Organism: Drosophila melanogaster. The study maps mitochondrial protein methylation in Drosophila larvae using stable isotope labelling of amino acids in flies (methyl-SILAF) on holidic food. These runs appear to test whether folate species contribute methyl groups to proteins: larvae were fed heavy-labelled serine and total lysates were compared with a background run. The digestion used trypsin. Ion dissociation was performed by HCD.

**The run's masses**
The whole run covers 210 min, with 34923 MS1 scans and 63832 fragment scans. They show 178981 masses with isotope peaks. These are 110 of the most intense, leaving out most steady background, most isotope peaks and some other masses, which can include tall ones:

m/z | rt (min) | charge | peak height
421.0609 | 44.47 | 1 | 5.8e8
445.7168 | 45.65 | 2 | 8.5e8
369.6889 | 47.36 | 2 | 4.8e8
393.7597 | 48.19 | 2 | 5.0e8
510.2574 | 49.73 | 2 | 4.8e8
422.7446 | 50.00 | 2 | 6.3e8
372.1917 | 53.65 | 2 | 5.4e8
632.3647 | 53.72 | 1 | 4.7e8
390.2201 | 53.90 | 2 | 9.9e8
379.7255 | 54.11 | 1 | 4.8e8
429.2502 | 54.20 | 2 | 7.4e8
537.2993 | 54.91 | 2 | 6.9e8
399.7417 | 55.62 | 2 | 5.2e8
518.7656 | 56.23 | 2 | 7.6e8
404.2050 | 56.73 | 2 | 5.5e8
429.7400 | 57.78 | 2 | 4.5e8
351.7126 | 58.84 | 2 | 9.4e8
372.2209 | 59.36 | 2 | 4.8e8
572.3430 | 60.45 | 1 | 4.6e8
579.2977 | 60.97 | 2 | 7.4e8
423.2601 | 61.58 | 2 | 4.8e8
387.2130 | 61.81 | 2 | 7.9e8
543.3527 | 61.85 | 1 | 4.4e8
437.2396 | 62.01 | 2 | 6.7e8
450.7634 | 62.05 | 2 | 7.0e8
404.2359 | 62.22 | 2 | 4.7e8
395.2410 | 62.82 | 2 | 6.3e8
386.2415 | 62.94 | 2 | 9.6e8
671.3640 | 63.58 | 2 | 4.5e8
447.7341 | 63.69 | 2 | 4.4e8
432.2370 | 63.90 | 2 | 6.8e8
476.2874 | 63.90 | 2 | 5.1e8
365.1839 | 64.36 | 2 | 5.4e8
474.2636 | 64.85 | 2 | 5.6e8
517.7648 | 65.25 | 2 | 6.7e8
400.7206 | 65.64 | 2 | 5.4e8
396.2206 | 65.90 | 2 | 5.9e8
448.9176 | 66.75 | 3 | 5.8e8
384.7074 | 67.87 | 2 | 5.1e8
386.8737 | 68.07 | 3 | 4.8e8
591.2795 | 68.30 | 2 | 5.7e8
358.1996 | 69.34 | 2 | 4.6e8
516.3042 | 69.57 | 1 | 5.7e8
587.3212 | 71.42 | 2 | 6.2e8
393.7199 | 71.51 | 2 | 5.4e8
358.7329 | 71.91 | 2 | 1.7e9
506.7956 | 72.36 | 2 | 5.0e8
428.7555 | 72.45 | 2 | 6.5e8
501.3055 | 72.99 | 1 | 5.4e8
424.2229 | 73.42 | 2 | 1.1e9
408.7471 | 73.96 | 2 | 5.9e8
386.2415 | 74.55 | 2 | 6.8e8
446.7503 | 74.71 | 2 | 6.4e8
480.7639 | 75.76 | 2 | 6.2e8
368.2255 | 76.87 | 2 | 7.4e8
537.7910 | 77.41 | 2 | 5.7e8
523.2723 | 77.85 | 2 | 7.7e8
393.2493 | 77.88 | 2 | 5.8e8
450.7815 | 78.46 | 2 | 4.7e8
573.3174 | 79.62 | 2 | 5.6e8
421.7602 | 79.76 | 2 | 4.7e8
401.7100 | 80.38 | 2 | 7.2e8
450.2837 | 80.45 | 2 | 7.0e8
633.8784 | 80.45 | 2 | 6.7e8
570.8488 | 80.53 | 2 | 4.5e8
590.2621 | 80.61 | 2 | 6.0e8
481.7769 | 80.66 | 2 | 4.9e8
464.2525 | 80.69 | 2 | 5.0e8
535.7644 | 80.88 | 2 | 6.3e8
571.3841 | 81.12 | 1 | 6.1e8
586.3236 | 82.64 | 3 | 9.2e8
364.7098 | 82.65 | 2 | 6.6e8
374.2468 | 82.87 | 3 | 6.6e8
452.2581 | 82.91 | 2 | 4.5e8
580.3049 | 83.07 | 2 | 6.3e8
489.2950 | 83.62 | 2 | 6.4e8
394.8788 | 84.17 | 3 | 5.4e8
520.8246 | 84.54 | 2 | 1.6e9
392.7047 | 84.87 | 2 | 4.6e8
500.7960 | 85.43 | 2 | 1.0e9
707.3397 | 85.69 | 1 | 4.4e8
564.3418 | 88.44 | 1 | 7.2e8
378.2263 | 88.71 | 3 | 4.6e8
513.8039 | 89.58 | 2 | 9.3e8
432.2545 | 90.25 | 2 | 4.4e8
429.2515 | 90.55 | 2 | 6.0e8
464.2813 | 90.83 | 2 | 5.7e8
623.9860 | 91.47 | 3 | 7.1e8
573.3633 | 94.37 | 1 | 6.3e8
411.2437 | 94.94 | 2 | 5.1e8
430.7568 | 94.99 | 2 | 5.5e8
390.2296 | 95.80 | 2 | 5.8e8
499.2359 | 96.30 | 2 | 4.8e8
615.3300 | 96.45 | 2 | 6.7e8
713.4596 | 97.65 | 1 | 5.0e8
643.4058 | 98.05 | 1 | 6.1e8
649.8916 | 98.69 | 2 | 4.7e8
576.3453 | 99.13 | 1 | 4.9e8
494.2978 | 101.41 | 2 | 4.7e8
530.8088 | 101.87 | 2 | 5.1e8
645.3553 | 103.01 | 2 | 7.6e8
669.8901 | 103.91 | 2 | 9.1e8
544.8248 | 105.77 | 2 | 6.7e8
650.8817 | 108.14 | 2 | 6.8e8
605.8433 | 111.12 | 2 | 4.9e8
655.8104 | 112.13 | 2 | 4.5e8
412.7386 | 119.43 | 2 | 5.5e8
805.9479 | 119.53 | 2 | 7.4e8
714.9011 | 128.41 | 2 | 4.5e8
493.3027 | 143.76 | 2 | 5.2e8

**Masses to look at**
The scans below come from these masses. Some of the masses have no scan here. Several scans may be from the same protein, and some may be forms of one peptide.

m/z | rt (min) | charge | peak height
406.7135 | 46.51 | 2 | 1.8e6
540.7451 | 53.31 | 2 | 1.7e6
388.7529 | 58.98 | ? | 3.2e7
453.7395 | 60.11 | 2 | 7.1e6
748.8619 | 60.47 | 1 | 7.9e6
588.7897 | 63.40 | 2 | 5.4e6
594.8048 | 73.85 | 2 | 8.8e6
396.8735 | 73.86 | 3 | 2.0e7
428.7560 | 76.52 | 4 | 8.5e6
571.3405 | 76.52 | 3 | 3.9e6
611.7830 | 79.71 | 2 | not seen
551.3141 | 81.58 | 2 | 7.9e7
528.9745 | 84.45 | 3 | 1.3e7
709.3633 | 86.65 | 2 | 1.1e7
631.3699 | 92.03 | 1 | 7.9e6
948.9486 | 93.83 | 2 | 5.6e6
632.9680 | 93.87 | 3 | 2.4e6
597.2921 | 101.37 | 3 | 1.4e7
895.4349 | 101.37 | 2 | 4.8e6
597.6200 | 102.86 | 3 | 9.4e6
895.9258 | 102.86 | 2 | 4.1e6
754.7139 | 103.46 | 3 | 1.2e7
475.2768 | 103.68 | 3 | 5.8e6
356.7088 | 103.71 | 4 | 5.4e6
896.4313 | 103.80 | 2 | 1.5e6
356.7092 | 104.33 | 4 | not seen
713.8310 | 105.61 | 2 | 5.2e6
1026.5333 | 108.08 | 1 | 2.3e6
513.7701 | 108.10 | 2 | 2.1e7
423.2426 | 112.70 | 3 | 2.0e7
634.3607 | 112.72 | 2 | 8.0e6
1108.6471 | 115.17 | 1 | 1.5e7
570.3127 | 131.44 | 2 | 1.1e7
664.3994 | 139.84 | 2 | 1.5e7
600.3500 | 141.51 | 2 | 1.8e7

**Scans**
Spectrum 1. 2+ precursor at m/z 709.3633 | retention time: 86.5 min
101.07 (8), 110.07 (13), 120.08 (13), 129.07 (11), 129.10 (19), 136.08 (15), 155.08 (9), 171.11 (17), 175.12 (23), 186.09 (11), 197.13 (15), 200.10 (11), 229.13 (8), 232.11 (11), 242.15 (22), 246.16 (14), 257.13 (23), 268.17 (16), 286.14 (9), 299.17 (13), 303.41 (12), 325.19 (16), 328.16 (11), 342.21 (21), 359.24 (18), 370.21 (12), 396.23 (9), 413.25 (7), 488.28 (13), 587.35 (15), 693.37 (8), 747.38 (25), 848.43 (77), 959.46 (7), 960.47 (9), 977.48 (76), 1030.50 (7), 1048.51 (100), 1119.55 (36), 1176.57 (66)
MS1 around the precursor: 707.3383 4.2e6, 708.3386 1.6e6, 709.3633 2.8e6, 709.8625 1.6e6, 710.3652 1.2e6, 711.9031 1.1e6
Marked peaks:
| m/z | ion |
|---|---|
| 175.12 | y1 |
| 246.16 | y2 |
| 359.24 | y3 |
| 488.28 | y4 |
| 587.35 | y5 |
| 747.38 | y6 |
| 848.43 | y7 |
| 977.48 | y8 |
| 1048.51 | y9 |
| 1119.55 | y10 |
| 1176.57 | y11 |
| 129.07 | b2 |
| 242.15 | b3 |
| 299.17 | b4 |
| 370.21 | b5 |
| 229.13 | y2-NH3 |
| 342.21 | y3-NH3 |
| 959.46 | y8-H2O |
| 1030.50 | y9-H2O |
| 101.07 | a2 |
| 171.11 | int LG |
| 200.10 | int GAA |
| 960.47 | y8-H2O iso1 |
Hits:
  GALGAAETC(cam)VEIAR - confident, 99%

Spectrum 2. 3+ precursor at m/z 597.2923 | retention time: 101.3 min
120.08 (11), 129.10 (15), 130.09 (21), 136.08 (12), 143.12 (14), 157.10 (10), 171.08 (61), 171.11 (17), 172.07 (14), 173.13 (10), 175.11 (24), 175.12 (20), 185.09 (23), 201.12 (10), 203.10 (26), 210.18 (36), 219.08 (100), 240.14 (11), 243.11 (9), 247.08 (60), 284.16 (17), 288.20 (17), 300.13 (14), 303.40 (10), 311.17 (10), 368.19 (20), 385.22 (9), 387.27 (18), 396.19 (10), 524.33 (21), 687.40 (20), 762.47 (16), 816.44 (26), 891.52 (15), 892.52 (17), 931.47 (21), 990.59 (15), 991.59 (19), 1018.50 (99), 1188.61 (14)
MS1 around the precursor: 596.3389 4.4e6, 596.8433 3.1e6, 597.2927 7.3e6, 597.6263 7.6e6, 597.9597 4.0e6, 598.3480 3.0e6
Marked peaks:
| m/z | ion |
|---|---|
| 175.12 | y1 |
| 288.20 | y2 |
| 387.27 | y3 |
| 524.33 | y4 |
| 687.40 | y5 |
| 816.44 | y6 |
| 931.47 | y7 |
| 1018.50 | y8 |
| 1188.61 | y10 |
| 247.08 | b2 |
| 219.08 | a2 |
| 143.12 | int LG-CO |
| 171.11 | int LG |
| 172.07 | int NG |
| 173.13 | int IS-CO |
| 201.12 | int IS |
| 243.11 | int GAN |
| 300.13 | int GANG |
| 136.08 | imm. Y |
Hits:
  DMLGANGISDEYHVIR - confident, 99%

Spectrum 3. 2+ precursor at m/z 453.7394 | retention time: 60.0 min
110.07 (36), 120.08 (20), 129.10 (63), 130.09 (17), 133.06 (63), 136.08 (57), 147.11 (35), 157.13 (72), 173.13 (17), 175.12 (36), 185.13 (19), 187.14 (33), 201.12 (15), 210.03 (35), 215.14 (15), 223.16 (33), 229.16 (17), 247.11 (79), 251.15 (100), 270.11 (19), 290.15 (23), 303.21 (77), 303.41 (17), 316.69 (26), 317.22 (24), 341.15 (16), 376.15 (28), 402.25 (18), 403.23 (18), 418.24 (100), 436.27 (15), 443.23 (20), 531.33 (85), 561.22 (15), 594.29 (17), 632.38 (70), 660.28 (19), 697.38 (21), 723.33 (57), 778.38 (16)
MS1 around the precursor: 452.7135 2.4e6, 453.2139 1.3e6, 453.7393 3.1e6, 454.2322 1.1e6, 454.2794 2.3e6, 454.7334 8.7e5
Marked peaks:
| m/z | ion |
|---|---|
| 147.11 | y1 |
| 303.21 | y2 |
| 418.24 | y3 |
| 531.33 | y4 |
| 632.38 | y5 |
| 316.69 | y5 2+ |
| 376.15 | b3 |
| 129.10 | y1-H2O |
| 130.09 | y1-NH3 |
| 247.11 | a2 |
| 136.08 | imm. Y |
Hits:
  (pyro)-QYTLDRK - confident, 98%

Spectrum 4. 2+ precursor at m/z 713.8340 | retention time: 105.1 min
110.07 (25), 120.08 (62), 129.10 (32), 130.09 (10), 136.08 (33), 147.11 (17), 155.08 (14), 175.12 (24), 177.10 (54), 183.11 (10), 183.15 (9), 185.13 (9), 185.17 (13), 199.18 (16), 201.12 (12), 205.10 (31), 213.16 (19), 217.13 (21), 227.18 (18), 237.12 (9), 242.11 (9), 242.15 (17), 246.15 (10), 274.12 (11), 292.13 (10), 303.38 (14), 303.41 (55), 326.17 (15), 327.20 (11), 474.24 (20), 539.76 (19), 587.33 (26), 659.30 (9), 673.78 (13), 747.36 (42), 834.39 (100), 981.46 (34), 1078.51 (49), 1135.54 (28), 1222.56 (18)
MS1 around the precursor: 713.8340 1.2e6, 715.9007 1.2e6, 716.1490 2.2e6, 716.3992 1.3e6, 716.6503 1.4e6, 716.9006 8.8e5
Marked peaks:
| m/z | ion |
|---|---|
| 175.12 | y1 |
| 474.24 | y4 |
| 587.33 | y5 |
| 747.36 | y6 |
| 834.39 | y7 |
| 981.46 | y8 |
| 1078.51 | y9 |
| 539.76 | y9 2+ |
| 1135.54 | y10 |
| 1222.56 | y11 |
| 205.10 | b2 |
| 292.13 | b3 |
| 274.12 | b3-H2O |
| 177.10 | a2 |
| 155.08 | int GP |
| 242.11 | int SGP |
| 120.08 | imm. F |
Hits:
  GFSGPFSC(cam)LNNAR - confident, 99%

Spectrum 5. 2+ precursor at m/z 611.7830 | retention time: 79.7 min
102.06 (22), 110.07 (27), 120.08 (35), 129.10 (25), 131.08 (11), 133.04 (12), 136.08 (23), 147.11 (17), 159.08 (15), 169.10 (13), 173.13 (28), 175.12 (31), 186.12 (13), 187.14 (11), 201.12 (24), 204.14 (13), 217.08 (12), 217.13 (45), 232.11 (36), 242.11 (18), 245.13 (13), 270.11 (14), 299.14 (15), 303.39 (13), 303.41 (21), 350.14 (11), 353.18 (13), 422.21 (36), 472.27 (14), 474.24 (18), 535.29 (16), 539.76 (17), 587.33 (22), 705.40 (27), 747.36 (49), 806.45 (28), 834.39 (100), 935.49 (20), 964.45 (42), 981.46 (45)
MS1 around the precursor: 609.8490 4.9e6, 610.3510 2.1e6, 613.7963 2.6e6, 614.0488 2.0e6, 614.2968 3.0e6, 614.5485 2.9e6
Against scan 4, this peptide measures about 204.10 Da lighter. The peaks in common include scan 4's y1, y4, y5, y6, y7, y8 and y9 2+.
Marked peaks:
| m/z | ion |
|---|---|
| 175.12 | y1 |
| 474.24 | y4 |
| 587.33 | y5 |
| 747.36 | y6 |
| 834.39 | y7 |
| 981.46 | y8 |
| 539.76 | y9 2+ |
| 242.11 | b3 |
| 120.08 | imm. F |
| 133.04 | imm. C(cam) |
Hits:
  SGPFSC(cam)LNNAR - fairly confident, 90%

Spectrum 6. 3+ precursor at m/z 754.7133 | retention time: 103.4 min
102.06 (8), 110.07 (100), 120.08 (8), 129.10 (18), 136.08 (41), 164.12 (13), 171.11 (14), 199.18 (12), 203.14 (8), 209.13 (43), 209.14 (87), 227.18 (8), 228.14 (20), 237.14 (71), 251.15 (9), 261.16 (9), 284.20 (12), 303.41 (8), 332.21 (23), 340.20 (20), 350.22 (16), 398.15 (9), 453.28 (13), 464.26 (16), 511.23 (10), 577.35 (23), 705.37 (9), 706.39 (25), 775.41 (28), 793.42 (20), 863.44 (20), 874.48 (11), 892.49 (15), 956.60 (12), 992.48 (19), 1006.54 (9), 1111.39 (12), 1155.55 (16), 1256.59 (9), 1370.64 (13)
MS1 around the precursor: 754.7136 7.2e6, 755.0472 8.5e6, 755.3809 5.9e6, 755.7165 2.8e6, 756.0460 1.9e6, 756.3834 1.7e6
Marked peaks:
| m/z | ion |
|---|---|
| 203.14 | y2 |
| 340.20 | y3 |
| 453.28 | y4 |
| 705.37 | y6 |
| 863.44 | y8 |
| 992.48 | y9 |
| 1155.55 | y10 |
| 1256.59 | y11 |
| 1370.64 | y12 |
| 237.14 | b2 |
| 350.22 | b3 |
| 464.26 | b4 |
| 577.35 | b5 |
| 706.39 | b6 |
| 793.42 | b7 |
| 892.49 | b8 |
| 1006.54 | b9 |
| 332.21 | b3-H2O |
| 775.41 | b7-H2O |
| 874.48 | b8-H2O |
| 209.14 | a2 |
| 228.14 | int IN |
| 251.15 | int IH |
| 102.06 | imm. E |
| 110.07 | imm. H |
| 136.08 | imm. Y |
Hits:
  HVINLESVNTYEGTHDIHAL - confident, 99%

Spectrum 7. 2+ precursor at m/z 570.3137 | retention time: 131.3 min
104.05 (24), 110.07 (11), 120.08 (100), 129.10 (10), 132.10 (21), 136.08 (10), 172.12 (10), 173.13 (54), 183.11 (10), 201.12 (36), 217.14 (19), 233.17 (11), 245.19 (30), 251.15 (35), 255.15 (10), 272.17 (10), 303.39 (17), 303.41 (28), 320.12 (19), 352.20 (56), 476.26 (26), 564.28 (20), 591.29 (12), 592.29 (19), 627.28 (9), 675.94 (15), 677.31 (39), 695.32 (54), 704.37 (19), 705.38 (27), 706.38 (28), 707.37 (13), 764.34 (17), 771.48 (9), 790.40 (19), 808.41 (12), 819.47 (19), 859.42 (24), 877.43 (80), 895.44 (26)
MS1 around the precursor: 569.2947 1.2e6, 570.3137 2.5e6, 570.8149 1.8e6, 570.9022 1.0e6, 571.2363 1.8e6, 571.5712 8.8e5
Marked peaks:
| m/z | ion |
|---|---|
| 132.10 | y1 |
| 245.19 | y2 |
| 251.15 | b2 |
| 352.20 | b3 |
| 564.28 | b5 |
| 695.32 | b6 |
| 808.41 | b7 |
| 895.44 | b8 |
| 677.31 | b6-H2O |
| 790.40 | b7-H2O |
| 877.43 | b8-H2O |
| 173.13 | int IS-CO |
| 183.11 | int IS-H2O |
| 201.12 | int IS |
| 104.05 | imm. M |
| 110.07 | imm. H |
Hits:
  LHTPDMISLL - confident, 99%

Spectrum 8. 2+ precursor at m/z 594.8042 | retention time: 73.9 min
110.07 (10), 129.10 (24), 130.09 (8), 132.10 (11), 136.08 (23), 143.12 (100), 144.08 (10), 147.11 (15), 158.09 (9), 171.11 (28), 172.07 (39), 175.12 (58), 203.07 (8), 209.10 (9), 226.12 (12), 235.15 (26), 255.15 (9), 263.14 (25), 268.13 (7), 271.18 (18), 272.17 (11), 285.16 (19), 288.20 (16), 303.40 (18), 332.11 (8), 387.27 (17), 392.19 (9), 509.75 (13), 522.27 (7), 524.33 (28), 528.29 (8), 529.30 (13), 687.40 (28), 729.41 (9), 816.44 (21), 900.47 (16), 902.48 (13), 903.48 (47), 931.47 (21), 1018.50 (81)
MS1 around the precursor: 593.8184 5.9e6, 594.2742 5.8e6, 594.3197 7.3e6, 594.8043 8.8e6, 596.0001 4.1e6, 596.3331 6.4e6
Relative to scan 2, this peptide measures about 601.26 Da lighter. Shared peaks include that scan's y1, y2, y3, y4, y5, y6, y7 and y8.
Marked peaks:
| m/z | ion |
|---|---|
| 175.12 | y1 |
| 288.20 | y2 |
| 387.27 | y3 |
| 524.33 | y4 |
| 687.40 | y5 |
| 816.44 | y6 |
| 931.47 | y7 |
| 1018.50 | y8 |
| 509.75 | y8 2+ |
| 171.11 | b2 |
| 158.09 | y1-NH3 |
| 271.18 | y2-NH3 |
| 143.12 | a2 |
| 203.07 | int SD |
| 332.11 | int SDE |
| 110.07 | imm. H |
| 136.08 | imm. Y |
Hits:
  GISDEYHVIR - confident, 99%

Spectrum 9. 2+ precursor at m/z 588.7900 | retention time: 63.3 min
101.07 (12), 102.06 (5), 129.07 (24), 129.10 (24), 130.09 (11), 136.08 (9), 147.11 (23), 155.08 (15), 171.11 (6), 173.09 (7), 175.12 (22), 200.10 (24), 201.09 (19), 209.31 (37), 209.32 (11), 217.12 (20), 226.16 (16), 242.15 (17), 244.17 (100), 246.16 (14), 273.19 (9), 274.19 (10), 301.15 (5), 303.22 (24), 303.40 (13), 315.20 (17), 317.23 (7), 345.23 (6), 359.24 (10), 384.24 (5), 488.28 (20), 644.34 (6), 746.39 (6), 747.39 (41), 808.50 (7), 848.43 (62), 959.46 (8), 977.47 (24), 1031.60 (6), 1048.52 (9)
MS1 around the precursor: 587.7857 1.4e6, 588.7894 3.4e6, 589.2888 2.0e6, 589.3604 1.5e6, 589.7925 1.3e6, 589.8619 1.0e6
Relative to scan 1, this peptide measures about 241.15 Da lighter. The peaks in common include that scan's y1, y2, y3, y4, y6, y7, y8 and y9.
Marked peaks:
| m/z | ion |
|---|---|
| 175.12 | y1 |
| 246.16 | y2 |
| 359.24 | y3 |
| 488.28 | y4 |
| 747.39 | y6 |
| 848.43 | y7 |
| 977.47 | y8 |
| 1048.52 | y9 |
| 129.07 | b2 |
| 200.10 | b3 |
| 959.46 | y8-H2O |
| 101.07 | a2 |
| 102.06 | imm. E |
Hits:
  GAAETC(cam)VEIAR - confident, 99%

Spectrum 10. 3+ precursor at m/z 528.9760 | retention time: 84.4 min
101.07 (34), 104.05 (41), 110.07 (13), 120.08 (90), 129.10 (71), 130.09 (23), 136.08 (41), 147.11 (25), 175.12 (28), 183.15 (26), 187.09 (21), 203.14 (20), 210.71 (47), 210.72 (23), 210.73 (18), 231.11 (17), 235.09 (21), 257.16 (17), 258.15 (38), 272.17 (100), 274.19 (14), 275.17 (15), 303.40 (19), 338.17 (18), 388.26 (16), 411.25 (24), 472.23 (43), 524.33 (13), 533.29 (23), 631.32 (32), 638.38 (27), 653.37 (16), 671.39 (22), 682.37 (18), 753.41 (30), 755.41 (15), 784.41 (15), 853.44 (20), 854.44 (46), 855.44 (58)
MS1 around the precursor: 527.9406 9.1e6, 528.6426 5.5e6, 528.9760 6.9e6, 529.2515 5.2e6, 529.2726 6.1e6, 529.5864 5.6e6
Marked peaks:
| m/z | ion |
|---|---|
| 147.11 | y1 |
| 275.17 | y2 |
| 388.26 | y3 |
| 129.10 | y1-H2O |
| 130.09 | y1-NH3 |
| 257.16 | y2-H2O |
| 258.15 | y2-NH3 |
| 472.23 | b4-NH3 |
| 682.37 | b6-NH3 |
| 753.41 | b7-NH3 |
| 533.29 | b10-H2O 2+ |
| 101.07 | a1 |
| 120.08 | imm. F |
Hits:
  QFGRPLAANQLIQK isolated at M+1 - tentative, 60%

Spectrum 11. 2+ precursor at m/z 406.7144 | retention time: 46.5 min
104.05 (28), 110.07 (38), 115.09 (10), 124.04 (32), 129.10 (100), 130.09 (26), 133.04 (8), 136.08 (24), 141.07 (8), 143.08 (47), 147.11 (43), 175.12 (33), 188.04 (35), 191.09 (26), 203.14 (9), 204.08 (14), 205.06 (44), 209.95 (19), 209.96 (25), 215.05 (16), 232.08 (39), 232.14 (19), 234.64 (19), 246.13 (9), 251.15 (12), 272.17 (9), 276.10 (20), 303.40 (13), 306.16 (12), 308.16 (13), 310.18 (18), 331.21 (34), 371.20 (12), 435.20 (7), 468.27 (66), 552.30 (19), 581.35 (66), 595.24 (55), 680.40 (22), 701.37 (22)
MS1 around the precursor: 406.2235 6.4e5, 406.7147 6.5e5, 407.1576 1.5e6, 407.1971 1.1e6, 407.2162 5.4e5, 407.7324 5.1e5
Marked peaks:
| m/z | ion |
|---|---|
| 175.12 | y1 |
| 232.14 | y2 |
| 331.21 | y3 |
| 468.27 | y4 |
| 234.64 | y4 2+ |
| 581.35 | y5 |
| 371.20 | y6 2+ |
| 232.08 | b2 |
| 204.08 | a2 |
| 110.07 | imm. H |
| 133.04 | imm. C(cam) |
Hits:
  AC(cam)LHVGR - confident, 99%

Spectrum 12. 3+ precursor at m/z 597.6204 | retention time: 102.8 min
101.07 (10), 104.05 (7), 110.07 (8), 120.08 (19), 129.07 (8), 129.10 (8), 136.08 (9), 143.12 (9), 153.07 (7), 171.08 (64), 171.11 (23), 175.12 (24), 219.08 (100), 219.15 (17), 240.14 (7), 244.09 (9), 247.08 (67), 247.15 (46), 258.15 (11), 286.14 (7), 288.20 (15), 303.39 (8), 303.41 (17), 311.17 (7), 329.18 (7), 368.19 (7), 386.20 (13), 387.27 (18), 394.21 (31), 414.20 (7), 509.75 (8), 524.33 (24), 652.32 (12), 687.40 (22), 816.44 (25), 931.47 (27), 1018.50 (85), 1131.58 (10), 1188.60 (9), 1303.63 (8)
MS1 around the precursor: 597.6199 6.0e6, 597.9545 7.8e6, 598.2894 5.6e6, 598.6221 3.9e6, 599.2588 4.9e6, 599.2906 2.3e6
Against scan 2, the neutral mass is about 0.98 Da heavier. Recurring here: scan 2's y2, y3, y4, y5, y6, y7, y8 and y10.
Marked peaks:
| m/z | ion |
|---|---|
| 175.12 | y1 |
| 288.20 | y2 |
| 387.27 | y3 |
| 524.33 | y4 |
| 687.40 | y5 |
| 816.44 | y6 |
| 931.47 | y7 |
| 1018.50 | y8 |
| 509.75 | y8 2+ |
| 1131.58 | y9 |
| 1188.60 | y10 |
| 1303.63 | y11 |
| 652.32 | y11 2+ |
| 247.08 | b2 |
| 219.08 | a2 |
| 101.07 | int GA-CO |
| 129.07 | int GA |
| 143.12 | int LG-CO |
| 171.11 | int LG |
| 240.14 | int GIS-H2O |
| 244.09 | int GAN(deam) |
| 258.15 | int GIS |
| 286.14 | int N(deam)GI |
| 104.05 | imm. M |
| 110.07 | imm. H |
| 136.08 | imm. Y |
Hits:
  DMLGAN(deam)GISDEYHVIR - confident, 99%

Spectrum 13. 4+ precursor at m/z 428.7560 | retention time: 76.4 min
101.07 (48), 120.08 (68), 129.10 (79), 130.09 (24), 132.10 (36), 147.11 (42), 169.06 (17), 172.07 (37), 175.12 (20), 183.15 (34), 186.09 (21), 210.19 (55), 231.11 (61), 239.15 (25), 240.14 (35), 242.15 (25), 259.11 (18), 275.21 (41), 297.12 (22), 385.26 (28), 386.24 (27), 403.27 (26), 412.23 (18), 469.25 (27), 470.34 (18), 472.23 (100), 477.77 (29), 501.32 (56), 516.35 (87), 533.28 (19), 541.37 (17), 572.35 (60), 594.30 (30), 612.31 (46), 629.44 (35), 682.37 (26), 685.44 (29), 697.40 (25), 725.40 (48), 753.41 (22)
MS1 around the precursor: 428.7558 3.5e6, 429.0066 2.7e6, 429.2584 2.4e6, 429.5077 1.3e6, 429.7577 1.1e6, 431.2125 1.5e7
Marked peaks:
| m/z | ion |
|---|---|
| 147.11 | y1 |
| 275.21 | y2 |
| 403.27 | y3 |
| 516.35 | y4 |
| 629.44 | y5 |
| 129.10 | y1-H2O |
| 130.09 | y1-NH3 |
| 385.26 | y3-H2O |
| 386.24 | y3-NH3 |
| 259.11 | b2-NH3 |
| 472.23 | b4-NH3 |
| 682.37 | b6-NH3 |
| 753.41 | b7-NH3 |
| 412.23 | b8-H2O 2+ |
| 469.25 | b9-H2O 2+ |
| 533.28 | b10-H2O 2+ |
| 101.07 | a1 |
| 186.09 | int AN |
| 242.15 | int QL |
| 120.08 | imm. F |
Hits:
  QFGRPLAANQLIQKK - fairly confident, 90%

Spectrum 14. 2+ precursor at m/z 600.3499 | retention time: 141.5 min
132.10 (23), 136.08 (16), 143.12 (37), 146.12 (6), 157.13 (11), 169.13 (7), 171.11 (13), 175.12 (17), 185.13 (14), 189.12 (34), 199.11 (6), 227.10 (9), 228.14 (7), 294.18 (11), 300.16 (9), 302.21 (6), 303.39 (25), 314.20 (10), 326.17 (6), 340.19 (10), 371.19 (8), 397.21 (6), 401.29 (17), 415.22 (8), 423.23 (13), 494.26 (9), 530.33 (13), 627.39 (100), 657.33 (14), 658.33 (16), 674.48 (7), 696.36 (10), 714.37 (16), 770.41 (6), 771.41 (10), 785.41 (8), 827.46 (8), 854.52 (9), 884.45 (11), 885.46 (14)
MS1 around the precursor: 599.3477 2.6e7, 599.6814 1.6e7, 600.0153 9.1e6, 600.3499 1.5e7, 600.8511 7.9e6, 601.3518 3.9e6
Marked peaks:
| m/z | ion |
|---|---|
| 132.10 | y1 |
| 189.12 | y2 |
| 302.21 | y3 |
| 185.13 | b2 |
| 300.16 | b3 |
| 371.19 | b4 |
| 714.37 | b7 |
| 827.46 | b8 |
| 171.11 | y2-H2O |
| 696.36 | b7-H2O |
| 157.13 | a2 |
| 415.22 | int AITE |
Hits:
  LADAITEIALGL - confident, 99%

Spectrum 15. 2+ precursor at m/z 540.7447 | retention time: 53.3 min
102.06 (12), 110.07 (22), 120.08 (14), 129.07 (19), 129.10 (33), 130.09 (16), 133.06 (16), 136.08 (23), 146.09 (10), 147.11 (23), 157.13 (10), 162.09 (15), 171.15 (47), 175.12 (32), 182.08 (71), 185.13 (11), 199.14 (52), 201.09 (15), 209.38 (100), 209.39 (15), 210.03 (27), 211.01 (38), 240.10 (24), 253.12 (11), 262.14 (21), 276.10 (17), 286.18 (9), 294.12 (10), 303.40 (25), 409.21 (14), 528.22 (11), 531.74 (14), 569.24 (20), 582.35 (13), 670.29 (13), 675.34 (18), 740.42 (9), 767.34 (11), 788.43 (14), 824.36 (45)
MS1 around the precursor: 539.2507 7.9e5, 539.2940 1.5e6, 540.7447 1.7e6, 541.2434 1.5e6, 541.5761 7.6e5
Marked peaks:
| m/z | ion |
|---|---|
| 147.11 | y1 |
| 262.14 | y2 |
| 409.21 | y3 |
| 569.24 | y4 |
| 670.29 | y5 |
| 767.34 | y6 |
| 824.36 | y7 |
| 129.10 | y1-H2O |
| 130.09 | y1-NH3 |
| 240.10 | b2-NH3 |
| 531.74 | precursor-H2O 2+ |
| 120.08 | imm. F |
Hits:
  QQGPTC(cam)FDK - confident, 99%

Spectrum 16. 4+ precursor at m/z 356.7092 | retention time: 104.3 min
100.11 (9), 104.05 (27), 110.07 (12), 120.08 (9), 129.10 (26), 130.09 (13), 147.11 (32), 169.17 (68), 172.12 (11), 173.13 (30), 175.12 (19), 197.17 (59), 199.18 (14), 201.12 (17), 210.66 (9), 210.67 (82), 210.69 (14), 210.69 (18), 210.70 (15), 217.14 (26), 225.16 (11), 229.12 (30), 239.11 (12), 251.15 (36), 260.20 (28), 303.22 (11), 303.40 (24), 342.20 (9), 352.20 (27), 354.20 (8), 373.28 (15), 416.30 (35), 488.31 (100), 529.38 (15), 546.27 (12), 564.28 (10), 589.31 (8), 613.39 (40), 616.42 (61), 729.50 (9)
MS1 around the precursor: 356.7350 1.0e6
Against scan 7, this peptide measures about 284.19 Da heavier. The peaks in common include that scan's b2, b3 and b5. Shifted by that mass: scan 7's y1 to 416.30 (y3 here), y2 to 529.38 (y4 here).
Marked peaks:
| m/z | ion |
|---|---|
| 175.12 | y1 |
| 303.22 | y2 |
| 416.30 | y3 |
| 529.38 | y4 |
| 616.42 | y5 |
| 729.50 | y6 |
| 251.15 | b2 |
| 352.20 | b3 |
| 564.28 | b5 |
| 546.27 | b5-H2O |
| 104.05 | imm. M |
| 110.07 | imm. H |
Hits:
  LHTPDMISLLKR - confident, 99%

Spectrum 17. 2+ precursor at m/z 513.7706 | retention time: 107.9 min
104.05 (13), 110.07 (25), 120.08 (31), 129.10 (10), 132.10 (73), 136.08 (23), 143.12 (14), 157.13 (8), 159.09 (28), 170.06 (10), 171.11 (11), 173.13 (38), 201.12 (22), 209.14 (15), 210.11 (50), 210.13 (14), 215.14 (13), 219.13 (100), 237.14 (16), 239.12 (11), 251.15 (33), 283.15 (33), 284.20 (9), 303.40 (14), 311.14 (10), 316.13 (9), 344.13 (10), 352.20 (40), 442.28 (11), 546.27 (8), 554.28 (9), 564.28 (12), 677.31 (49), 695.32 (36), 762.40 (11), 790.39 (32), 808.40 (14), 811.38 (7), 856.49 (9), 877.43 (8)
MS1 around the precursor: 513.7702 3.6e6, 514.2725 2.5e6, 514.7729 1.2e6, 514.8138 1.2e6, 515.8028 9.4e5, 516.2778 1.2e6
Against scan 7, the neutral mass is about 113.09 Da lighter. Recurring here: that scan's b2, b3, b5, b6, b7 and y1.
Marked peaks:
| m/z | ion |
|---|---|
| 132.10 | y1 |
| 219.13 | y2 |
| 251.15 | b2 |
| 352.20 | b3 |
| 564.28 | b5 |
| 695.32 | b6 |
| 808.40 | b7 |
| 201.12 | y2-H2O |
| 546.27 | b5-H2O |
| 677.31 | b6-H2O |
| 790.39 | b7-H2O |
| 877.43 | b8-H2O |
| 239.12 | int HT |
| 344.13 | int PDM |
| 104.05 | imm. M |
| 110.07 | imm. H |
Hits:
  LHTPDMISL - confident, 99%

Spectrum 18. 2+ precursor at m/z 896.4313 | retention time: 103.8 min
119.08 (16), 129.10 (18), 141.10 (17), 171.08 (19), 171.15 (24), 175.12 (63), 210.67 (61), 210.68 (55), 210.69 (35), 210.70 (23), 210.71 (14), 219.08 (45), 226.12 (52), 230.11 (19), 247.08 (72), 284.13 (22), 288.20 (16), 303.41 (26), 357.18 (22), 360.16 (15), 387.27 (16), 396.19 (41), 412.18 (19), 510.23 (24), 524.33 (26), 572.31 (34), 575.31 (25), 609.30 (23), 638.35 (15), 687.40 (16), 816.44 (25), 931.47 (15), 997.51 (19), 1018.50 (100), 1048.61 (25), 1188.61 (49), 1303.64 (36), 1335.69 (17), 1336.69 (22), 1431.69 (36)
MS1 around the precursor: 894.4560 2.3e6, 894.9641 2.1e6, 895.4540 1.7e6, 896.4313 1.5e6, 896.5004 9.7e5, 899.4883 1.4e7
Marked peaks:
| m/z | ion |
|---|---|
| 175.12 | y1 |
| 288.20 | y2 |
| 387.27 | y3 |
| 524.33 | y4 |
| 687.40 | y5 |
| 816.44 | y6 |
| 931.47 | y7 |
| 1018.50 | y8 |
| 1188.61 | y10 |
| 1303.64 | y11 |
| 1431.69 | y13 |
| 247.08 | b2 |
| 360.16 | b3 |
| 219.08 | a2 |
| 357.18 | int LGAN(deam) |
Hits:
  DMLGAN(deam)GISDEYHVIR isolated at M+1 - fairly confident, 90%

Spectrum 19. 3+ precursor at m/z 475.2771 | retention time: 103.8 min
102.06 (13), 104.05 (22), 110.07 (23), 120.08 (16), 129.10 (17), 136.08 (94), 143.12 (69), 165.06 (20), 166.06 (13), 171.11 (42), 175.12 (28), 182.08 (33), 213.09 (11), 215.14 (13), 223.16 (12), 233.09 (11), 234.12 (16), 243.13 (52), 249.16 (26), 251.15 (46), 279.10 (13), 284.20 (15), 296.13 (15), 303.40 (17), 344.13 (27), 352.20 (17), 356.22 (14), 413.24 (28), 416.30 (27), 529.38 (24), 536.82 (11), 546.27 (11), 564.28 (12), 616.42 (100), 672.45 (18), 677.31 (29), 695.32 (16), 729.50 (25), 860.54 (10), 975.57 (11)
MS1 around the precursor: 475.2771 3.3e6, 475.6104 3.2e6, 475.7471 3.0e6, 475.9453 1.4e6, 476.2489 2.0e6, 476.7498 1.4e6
Same neutral mass as scan 16, at another charge. The peaks in common include that scan's b2, b3, b5, y1, y3, y4, y5 and y6.
Marked peaks:
| m/z | ion |
|---|---|
| 175.12 | y1 |
| 416.30 | y3 |
| 529.38 | y4 |
| 616.42 | y5 |
| 729.50 | y6 |
| 860.54 | y7 |
| 975.57 | y8 |
| 536.82 | y9 2+ |
| 251.15 | b2 |
| 352.20 | b3 |
| 564.28 | b5 |
| 695.32 | b6 |
| 546.27 | b5-H2O |
| 677.31 | b6-H2O |
| 223.16 | a2 |
| 213.09 | int PD |
| 104.05 | imm. M |
| 110.07 | imm. H |
Hits:
  LHTPDMISLLKR - confident, 99%

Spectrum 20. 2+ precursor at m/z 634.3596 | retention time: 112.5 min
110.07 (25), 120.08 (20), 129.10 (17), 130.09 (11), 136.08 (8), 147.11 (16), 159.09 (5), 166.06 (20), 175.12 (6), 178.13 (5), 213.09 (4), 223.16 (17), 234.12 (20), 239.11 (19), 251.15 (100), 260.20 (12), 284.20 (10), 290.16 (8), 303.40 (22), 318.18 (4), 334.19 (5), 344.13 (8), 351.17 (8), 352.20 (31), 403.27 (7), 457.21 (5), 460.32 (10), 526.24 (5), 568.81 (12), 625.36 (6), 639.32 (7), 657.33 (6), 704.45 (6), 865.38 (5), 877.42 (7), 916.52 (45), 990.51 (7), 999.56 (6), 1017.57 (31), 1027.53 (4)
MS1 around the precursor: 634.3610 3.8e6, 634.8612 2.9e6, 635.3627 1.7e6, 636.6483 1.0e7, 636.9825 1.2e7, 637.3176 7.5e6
Against scan 7, the neutral mass is about 128.09 Da heavier. The peaks in common include scan 7's b2 and b3. Moved by the same mass: that scan's y1 to 260.20 (y2 here).
Marked peaks:
| m/z | ion |
|---|---|
| 147.11 | y1 |
| 260.20 | y2 |
| 460.32 | y4 |
| 704.45 | y6 |
| 916.52 | y8 |
| 1017.57 | y9 |
| 251.15 | b2 |
| 352.20 | b3 |
| 129.10 | y1-H2O |
| 130.09 | y1-NH3 |
| 999.56 | y9-H2O |
| 568.81 | y10-H2O 2+ |
| 334.19 | b3-H2O |
| 877.42 | b8-H2O |
| 990.51 | b9-H2O |
| 223.16 | a2 |
| 625.36 | precursor-H2O 2+ |
| 213.09 | int PD |
| 239.11 | int HT |
| 344.13 | int PDM |
| 457.21 | int PDMI |
| 657.33 | int PDMISL |
| 110.07 | imm. H |
Hits:
  LHTPDMISLLK - confident, 99%

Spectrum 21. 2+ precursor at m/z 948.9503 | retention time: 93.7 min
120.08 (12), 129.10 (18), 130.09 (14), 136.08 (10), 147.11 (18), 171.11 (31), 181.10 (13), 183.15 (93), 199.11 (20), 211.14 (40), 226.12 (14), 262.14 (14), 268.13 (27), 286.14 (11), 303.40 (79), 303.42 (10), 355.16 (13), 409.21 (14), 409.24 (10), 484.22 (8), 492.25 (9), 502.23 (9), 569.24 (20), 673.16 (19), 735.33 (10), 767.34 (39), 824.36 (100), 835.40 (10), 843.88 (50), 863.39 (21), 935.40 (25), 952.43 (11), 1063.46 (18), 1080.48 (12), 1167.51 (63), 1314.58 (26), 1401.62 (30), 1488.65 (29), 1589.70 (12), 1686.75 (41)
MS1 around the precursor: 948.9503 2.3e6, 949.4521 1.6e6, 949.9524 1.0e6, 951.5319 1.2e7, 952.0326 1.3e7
Against scan 15, this peptide measures about 816.41 Da heavier. Shared peaks include scan 15's y1, y2, y3, y4, y6 and y7.
Marked peaks:
| m/z | ion |
|---|---|
| 147.11 | y1 |
| 262.14 | y2 |
| 409.21 | y3 |
| 569.24 | y4 |
| 767.34 | y6 |
| 824.36 | y7 |
| 952.43 | y8 |
| 1080.48 | y9 |
| 1167.51 | y10 |
| 1314.58 | y11 |
| 1401.62 | y12 |
| 1589.70 | y14 |
| 1686.75 | y15 |
| 843.88 | y15 2+ |
| 211.14 | b2 |
| 409.24 | b4 |
| 129.10 | y1-H2O |
| 130.09 | y1-NH3 |
| 935.40 | y8-NH3 |
| 1063.46 | y9-NH3 |
| 183.15 | a2 |
| 171.11 | int PT-CO |
| 181.10 | int PT-H2O |
| 199.11 | int PT |
| 268.13 | int PTS-H2O |
| 286.14 | int PTS |
| 120.08 | imm. F |
Hits:
  PLPTSSFSQQGPTC(cam)FDK - confident, 99%

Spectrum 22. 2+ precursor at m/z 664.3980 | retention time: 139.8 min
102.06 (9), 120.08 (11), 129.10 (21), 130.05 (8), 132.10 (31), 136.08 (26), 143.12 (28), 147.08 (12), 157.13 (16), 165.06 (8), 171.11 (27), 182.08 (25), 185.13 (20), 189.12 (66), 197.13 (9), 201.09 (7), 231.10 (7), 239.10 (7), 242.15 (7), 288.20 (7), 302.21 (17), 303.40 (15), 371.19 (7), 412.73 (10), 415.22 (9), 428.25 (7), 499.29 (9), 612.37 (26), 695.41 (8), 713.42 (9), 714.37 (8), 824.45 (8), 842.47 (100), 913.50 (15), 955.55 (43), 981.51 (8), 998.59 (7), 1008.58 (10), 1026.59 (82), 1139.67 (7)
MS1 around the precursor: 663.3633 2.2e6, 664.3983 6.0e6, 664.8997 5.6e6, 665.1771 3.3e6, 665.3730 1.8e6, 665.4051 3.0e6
Relative to scan 14, the neutral mass is about 128.10 Da heavier. Recurring here: scan 14's y1, y2 and y3. Moved by the same mass: that scan's b3 to 428.25 (b4 here), b4 to 499.29 (b5 here), b7 to 842.47 (b8 here), b8 to 955.55 (b9 here).
Marked peaks:
| m/z | ion |
|---|---|
| 132.10 | y1 |
| 189.12 | y2 |
| 302.21 | y3 |
| 428.25 | b4 |
| 499.29 | b5 |
| 612.37 | b6 |
| 713.42 | b7 |
| 842.47 | b8 |
| 955.55 | b9 |
| 1026.59 | b10 |
| 1139.67 | b11 |
| 171.11 | y2-H2O |
| 695.41 | b7-H2O |
| 824.45 | b8-H2O |
| 412.73 | b8-H2O 2+ |
| 1008.58 | b10-H2O |
| 998.59 | a10 |
| 157.13 | int LA-CO |
| 185.13 | int LA |
| 231.10 | int TE |
| 242.15 | int ALG |
| 371.19 | int LADA |
| 415.22 | int AITE |
| 102.06 | imm. E |
Hits:
  KLADAITEIALGL - confident, 99%

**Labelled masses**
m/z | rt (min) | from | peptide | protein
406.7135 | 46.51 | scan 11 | AC(cam)LHVGR | glutaryl-CoA dehydrogenase (ETF) (Q9VMC6)
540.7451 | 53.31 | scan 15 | QQGPTC(cam)FDK | Reactive oxygen species modulator 1 (Q9VUM2)
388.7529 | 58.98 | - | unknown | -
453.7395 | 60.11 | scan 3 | (pyro)-QYTLDRK | glutaryl-CoA dehydrogenase (ETF) (Q9VMC6)
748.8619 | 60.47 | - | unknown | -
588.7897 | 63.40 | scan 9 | GAAETC(cam)VEIAR | glutaryl-CoA dehydrogenase (ETF) (Q9VMC6)
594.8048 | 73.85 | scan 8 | GISDEYHVIR | glutaryl-CoA dehydrogenase (ETF) (Q9VMC6)
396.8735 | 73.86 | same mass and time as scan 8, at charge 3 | GISDEYHVIR | glutaryl-CoA dehydrogenase (ETF) (Q9VMC6)
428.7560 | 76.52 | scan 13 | QFGRPLAANQLIQKK | glutaryl-CoA dehydrogenase (ETF) (Q9VMC6)
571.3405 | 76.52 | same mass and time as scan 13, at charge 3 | QFGRPLAANQLIQKK | glutaryl-CoA dehydrogenase (ETF) (Q9VMC6)
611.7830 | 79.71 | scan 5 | SGPFSC(cam)LNNAR | glutaryl-CoA dehydrogenase (ETF) (Q9VMC6)
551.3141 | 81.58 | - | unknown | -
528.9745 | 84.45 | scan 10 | QFGRPLAANQLIQK isolated at M+1 (uncertain) | glutaryl-CoA dehydrogenase (ETF) (Q9VMC6), if the peptide is right
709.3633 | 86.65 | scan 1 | GALGAAETC(cam)VEIAR | glutaryl-CoA dehydrogenase (ETF) (Q9VMC6)
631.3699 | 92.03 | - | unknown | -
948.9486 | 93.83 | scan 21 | PLPTSSFSQQGPTC(cam)FDK | Reactive oxygen species modulator 1 (Q9VUM2)
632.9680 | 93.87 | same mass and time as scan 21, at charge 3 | PLPTSSFSQQGPTC(cam)FDK | Reactive oxygen species modulator 1 (Q9VUM2)
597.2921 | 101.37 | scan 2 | DMLGANGISDEYHVIR | glutaryl-CoA dehydrogenase (ETF) (Q9VMC6)
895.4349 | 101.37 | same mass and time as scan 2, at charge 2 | DMLGANGISDEYHVIR | glutaryl-CoA dehydrogenase (ETF) (Q9VMC6)
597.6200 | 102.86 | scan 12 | DMLGAN(deam)GISDEYHVIR | glutaryl-CoA dehydrogenase (ETF) (Q9VMC6)
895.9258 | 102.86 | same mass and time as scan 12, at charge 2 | DMLGAN(deam)GISDEYHVIR | glutaryl-CoA dehydrogenase (ETF) (Q9VMC6)
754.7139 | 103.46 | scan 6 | HVINLESVNTYEGTHDIHAL | glutaryl-CoA dehydrogenase (ETF) (Q9VMC6)
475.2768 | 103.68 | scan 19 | LHTPDMISLLKR | glutaryl-CoA dehydrogenase (ETF) (Q9VMC6)
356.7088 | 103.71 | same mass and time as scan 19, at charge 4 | LHTPDMISLLKR | glutaryl-CoA dehydrogenase (ETF) (Q9VMC6)
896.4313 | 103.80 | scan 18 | DMLGAN(deam)GISDEYHVIR isolated at M+1 | glutaryl-CoA dehydrogenase (ETF) (Q9VMC6)
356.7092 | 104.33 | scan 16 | LHTPDMISLLKR | glutaryl-CoA dehydrogenase (ETF) (Q9VMC6)
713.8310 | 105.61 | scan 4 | GFSGPFSC(cam)LNNAR | glutaryl-CoA dehydrogenase (ETF) (Q9VMC6)
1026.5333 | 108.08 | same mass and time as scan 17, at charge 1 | LHTPDMISL | glutaryl-CoA dehydrogenase (ETF) (Q9VMC6)
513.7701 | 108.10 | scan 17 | LHTPDMISL | glutaryl-CoA dehydrogenase (ETF) (Q9VMC6)
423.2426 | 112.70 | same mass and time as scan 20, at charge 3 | LHTPDMISLLK | glutaryl-CoA dehydrogenase (ETF) (Q9VMC6)
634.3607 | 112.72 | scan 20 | LHTPDMISLLK | glutaryl-CoA dehydrogenase (ETF) (Q9VMC6)
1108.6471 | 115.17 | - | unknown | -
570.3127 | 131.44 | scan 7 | LHTPDMISLL | glutaryl-CoA dehydrogenase (ETF) (Q9VMC6)
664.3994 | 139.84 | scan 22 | KLADAITEIALGL | glutaryl-CoA dehydrogenase (ETF) (Q9VMC6)
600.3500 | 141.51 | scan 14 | LADAITEIALGL | glutaryl-CoA dehydrogenase (ETF) (Q9VMC6)

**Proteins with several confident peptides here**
- Scans 1, 2, 3, 4, 5, 6, 7, 8, 9, 11, 12, 13, 14, 16, 17, 18, 19, 20 and 22: 16 peptides of glutaryl-CoA dehydrogenase (ETF) (152078_at, Q9VMC6). These scans cover residues 265-277, 283-330, 332-338, 344-355 and 370-405 of its 419 residues. Scan 10 may belong here too.
- Scans 15 and 21: 2 peptides of Reactive oxygen species modulator 1 (Dmel\CG6878, Q9VUM2). These scans cover residues 2-18 of its 79 residues.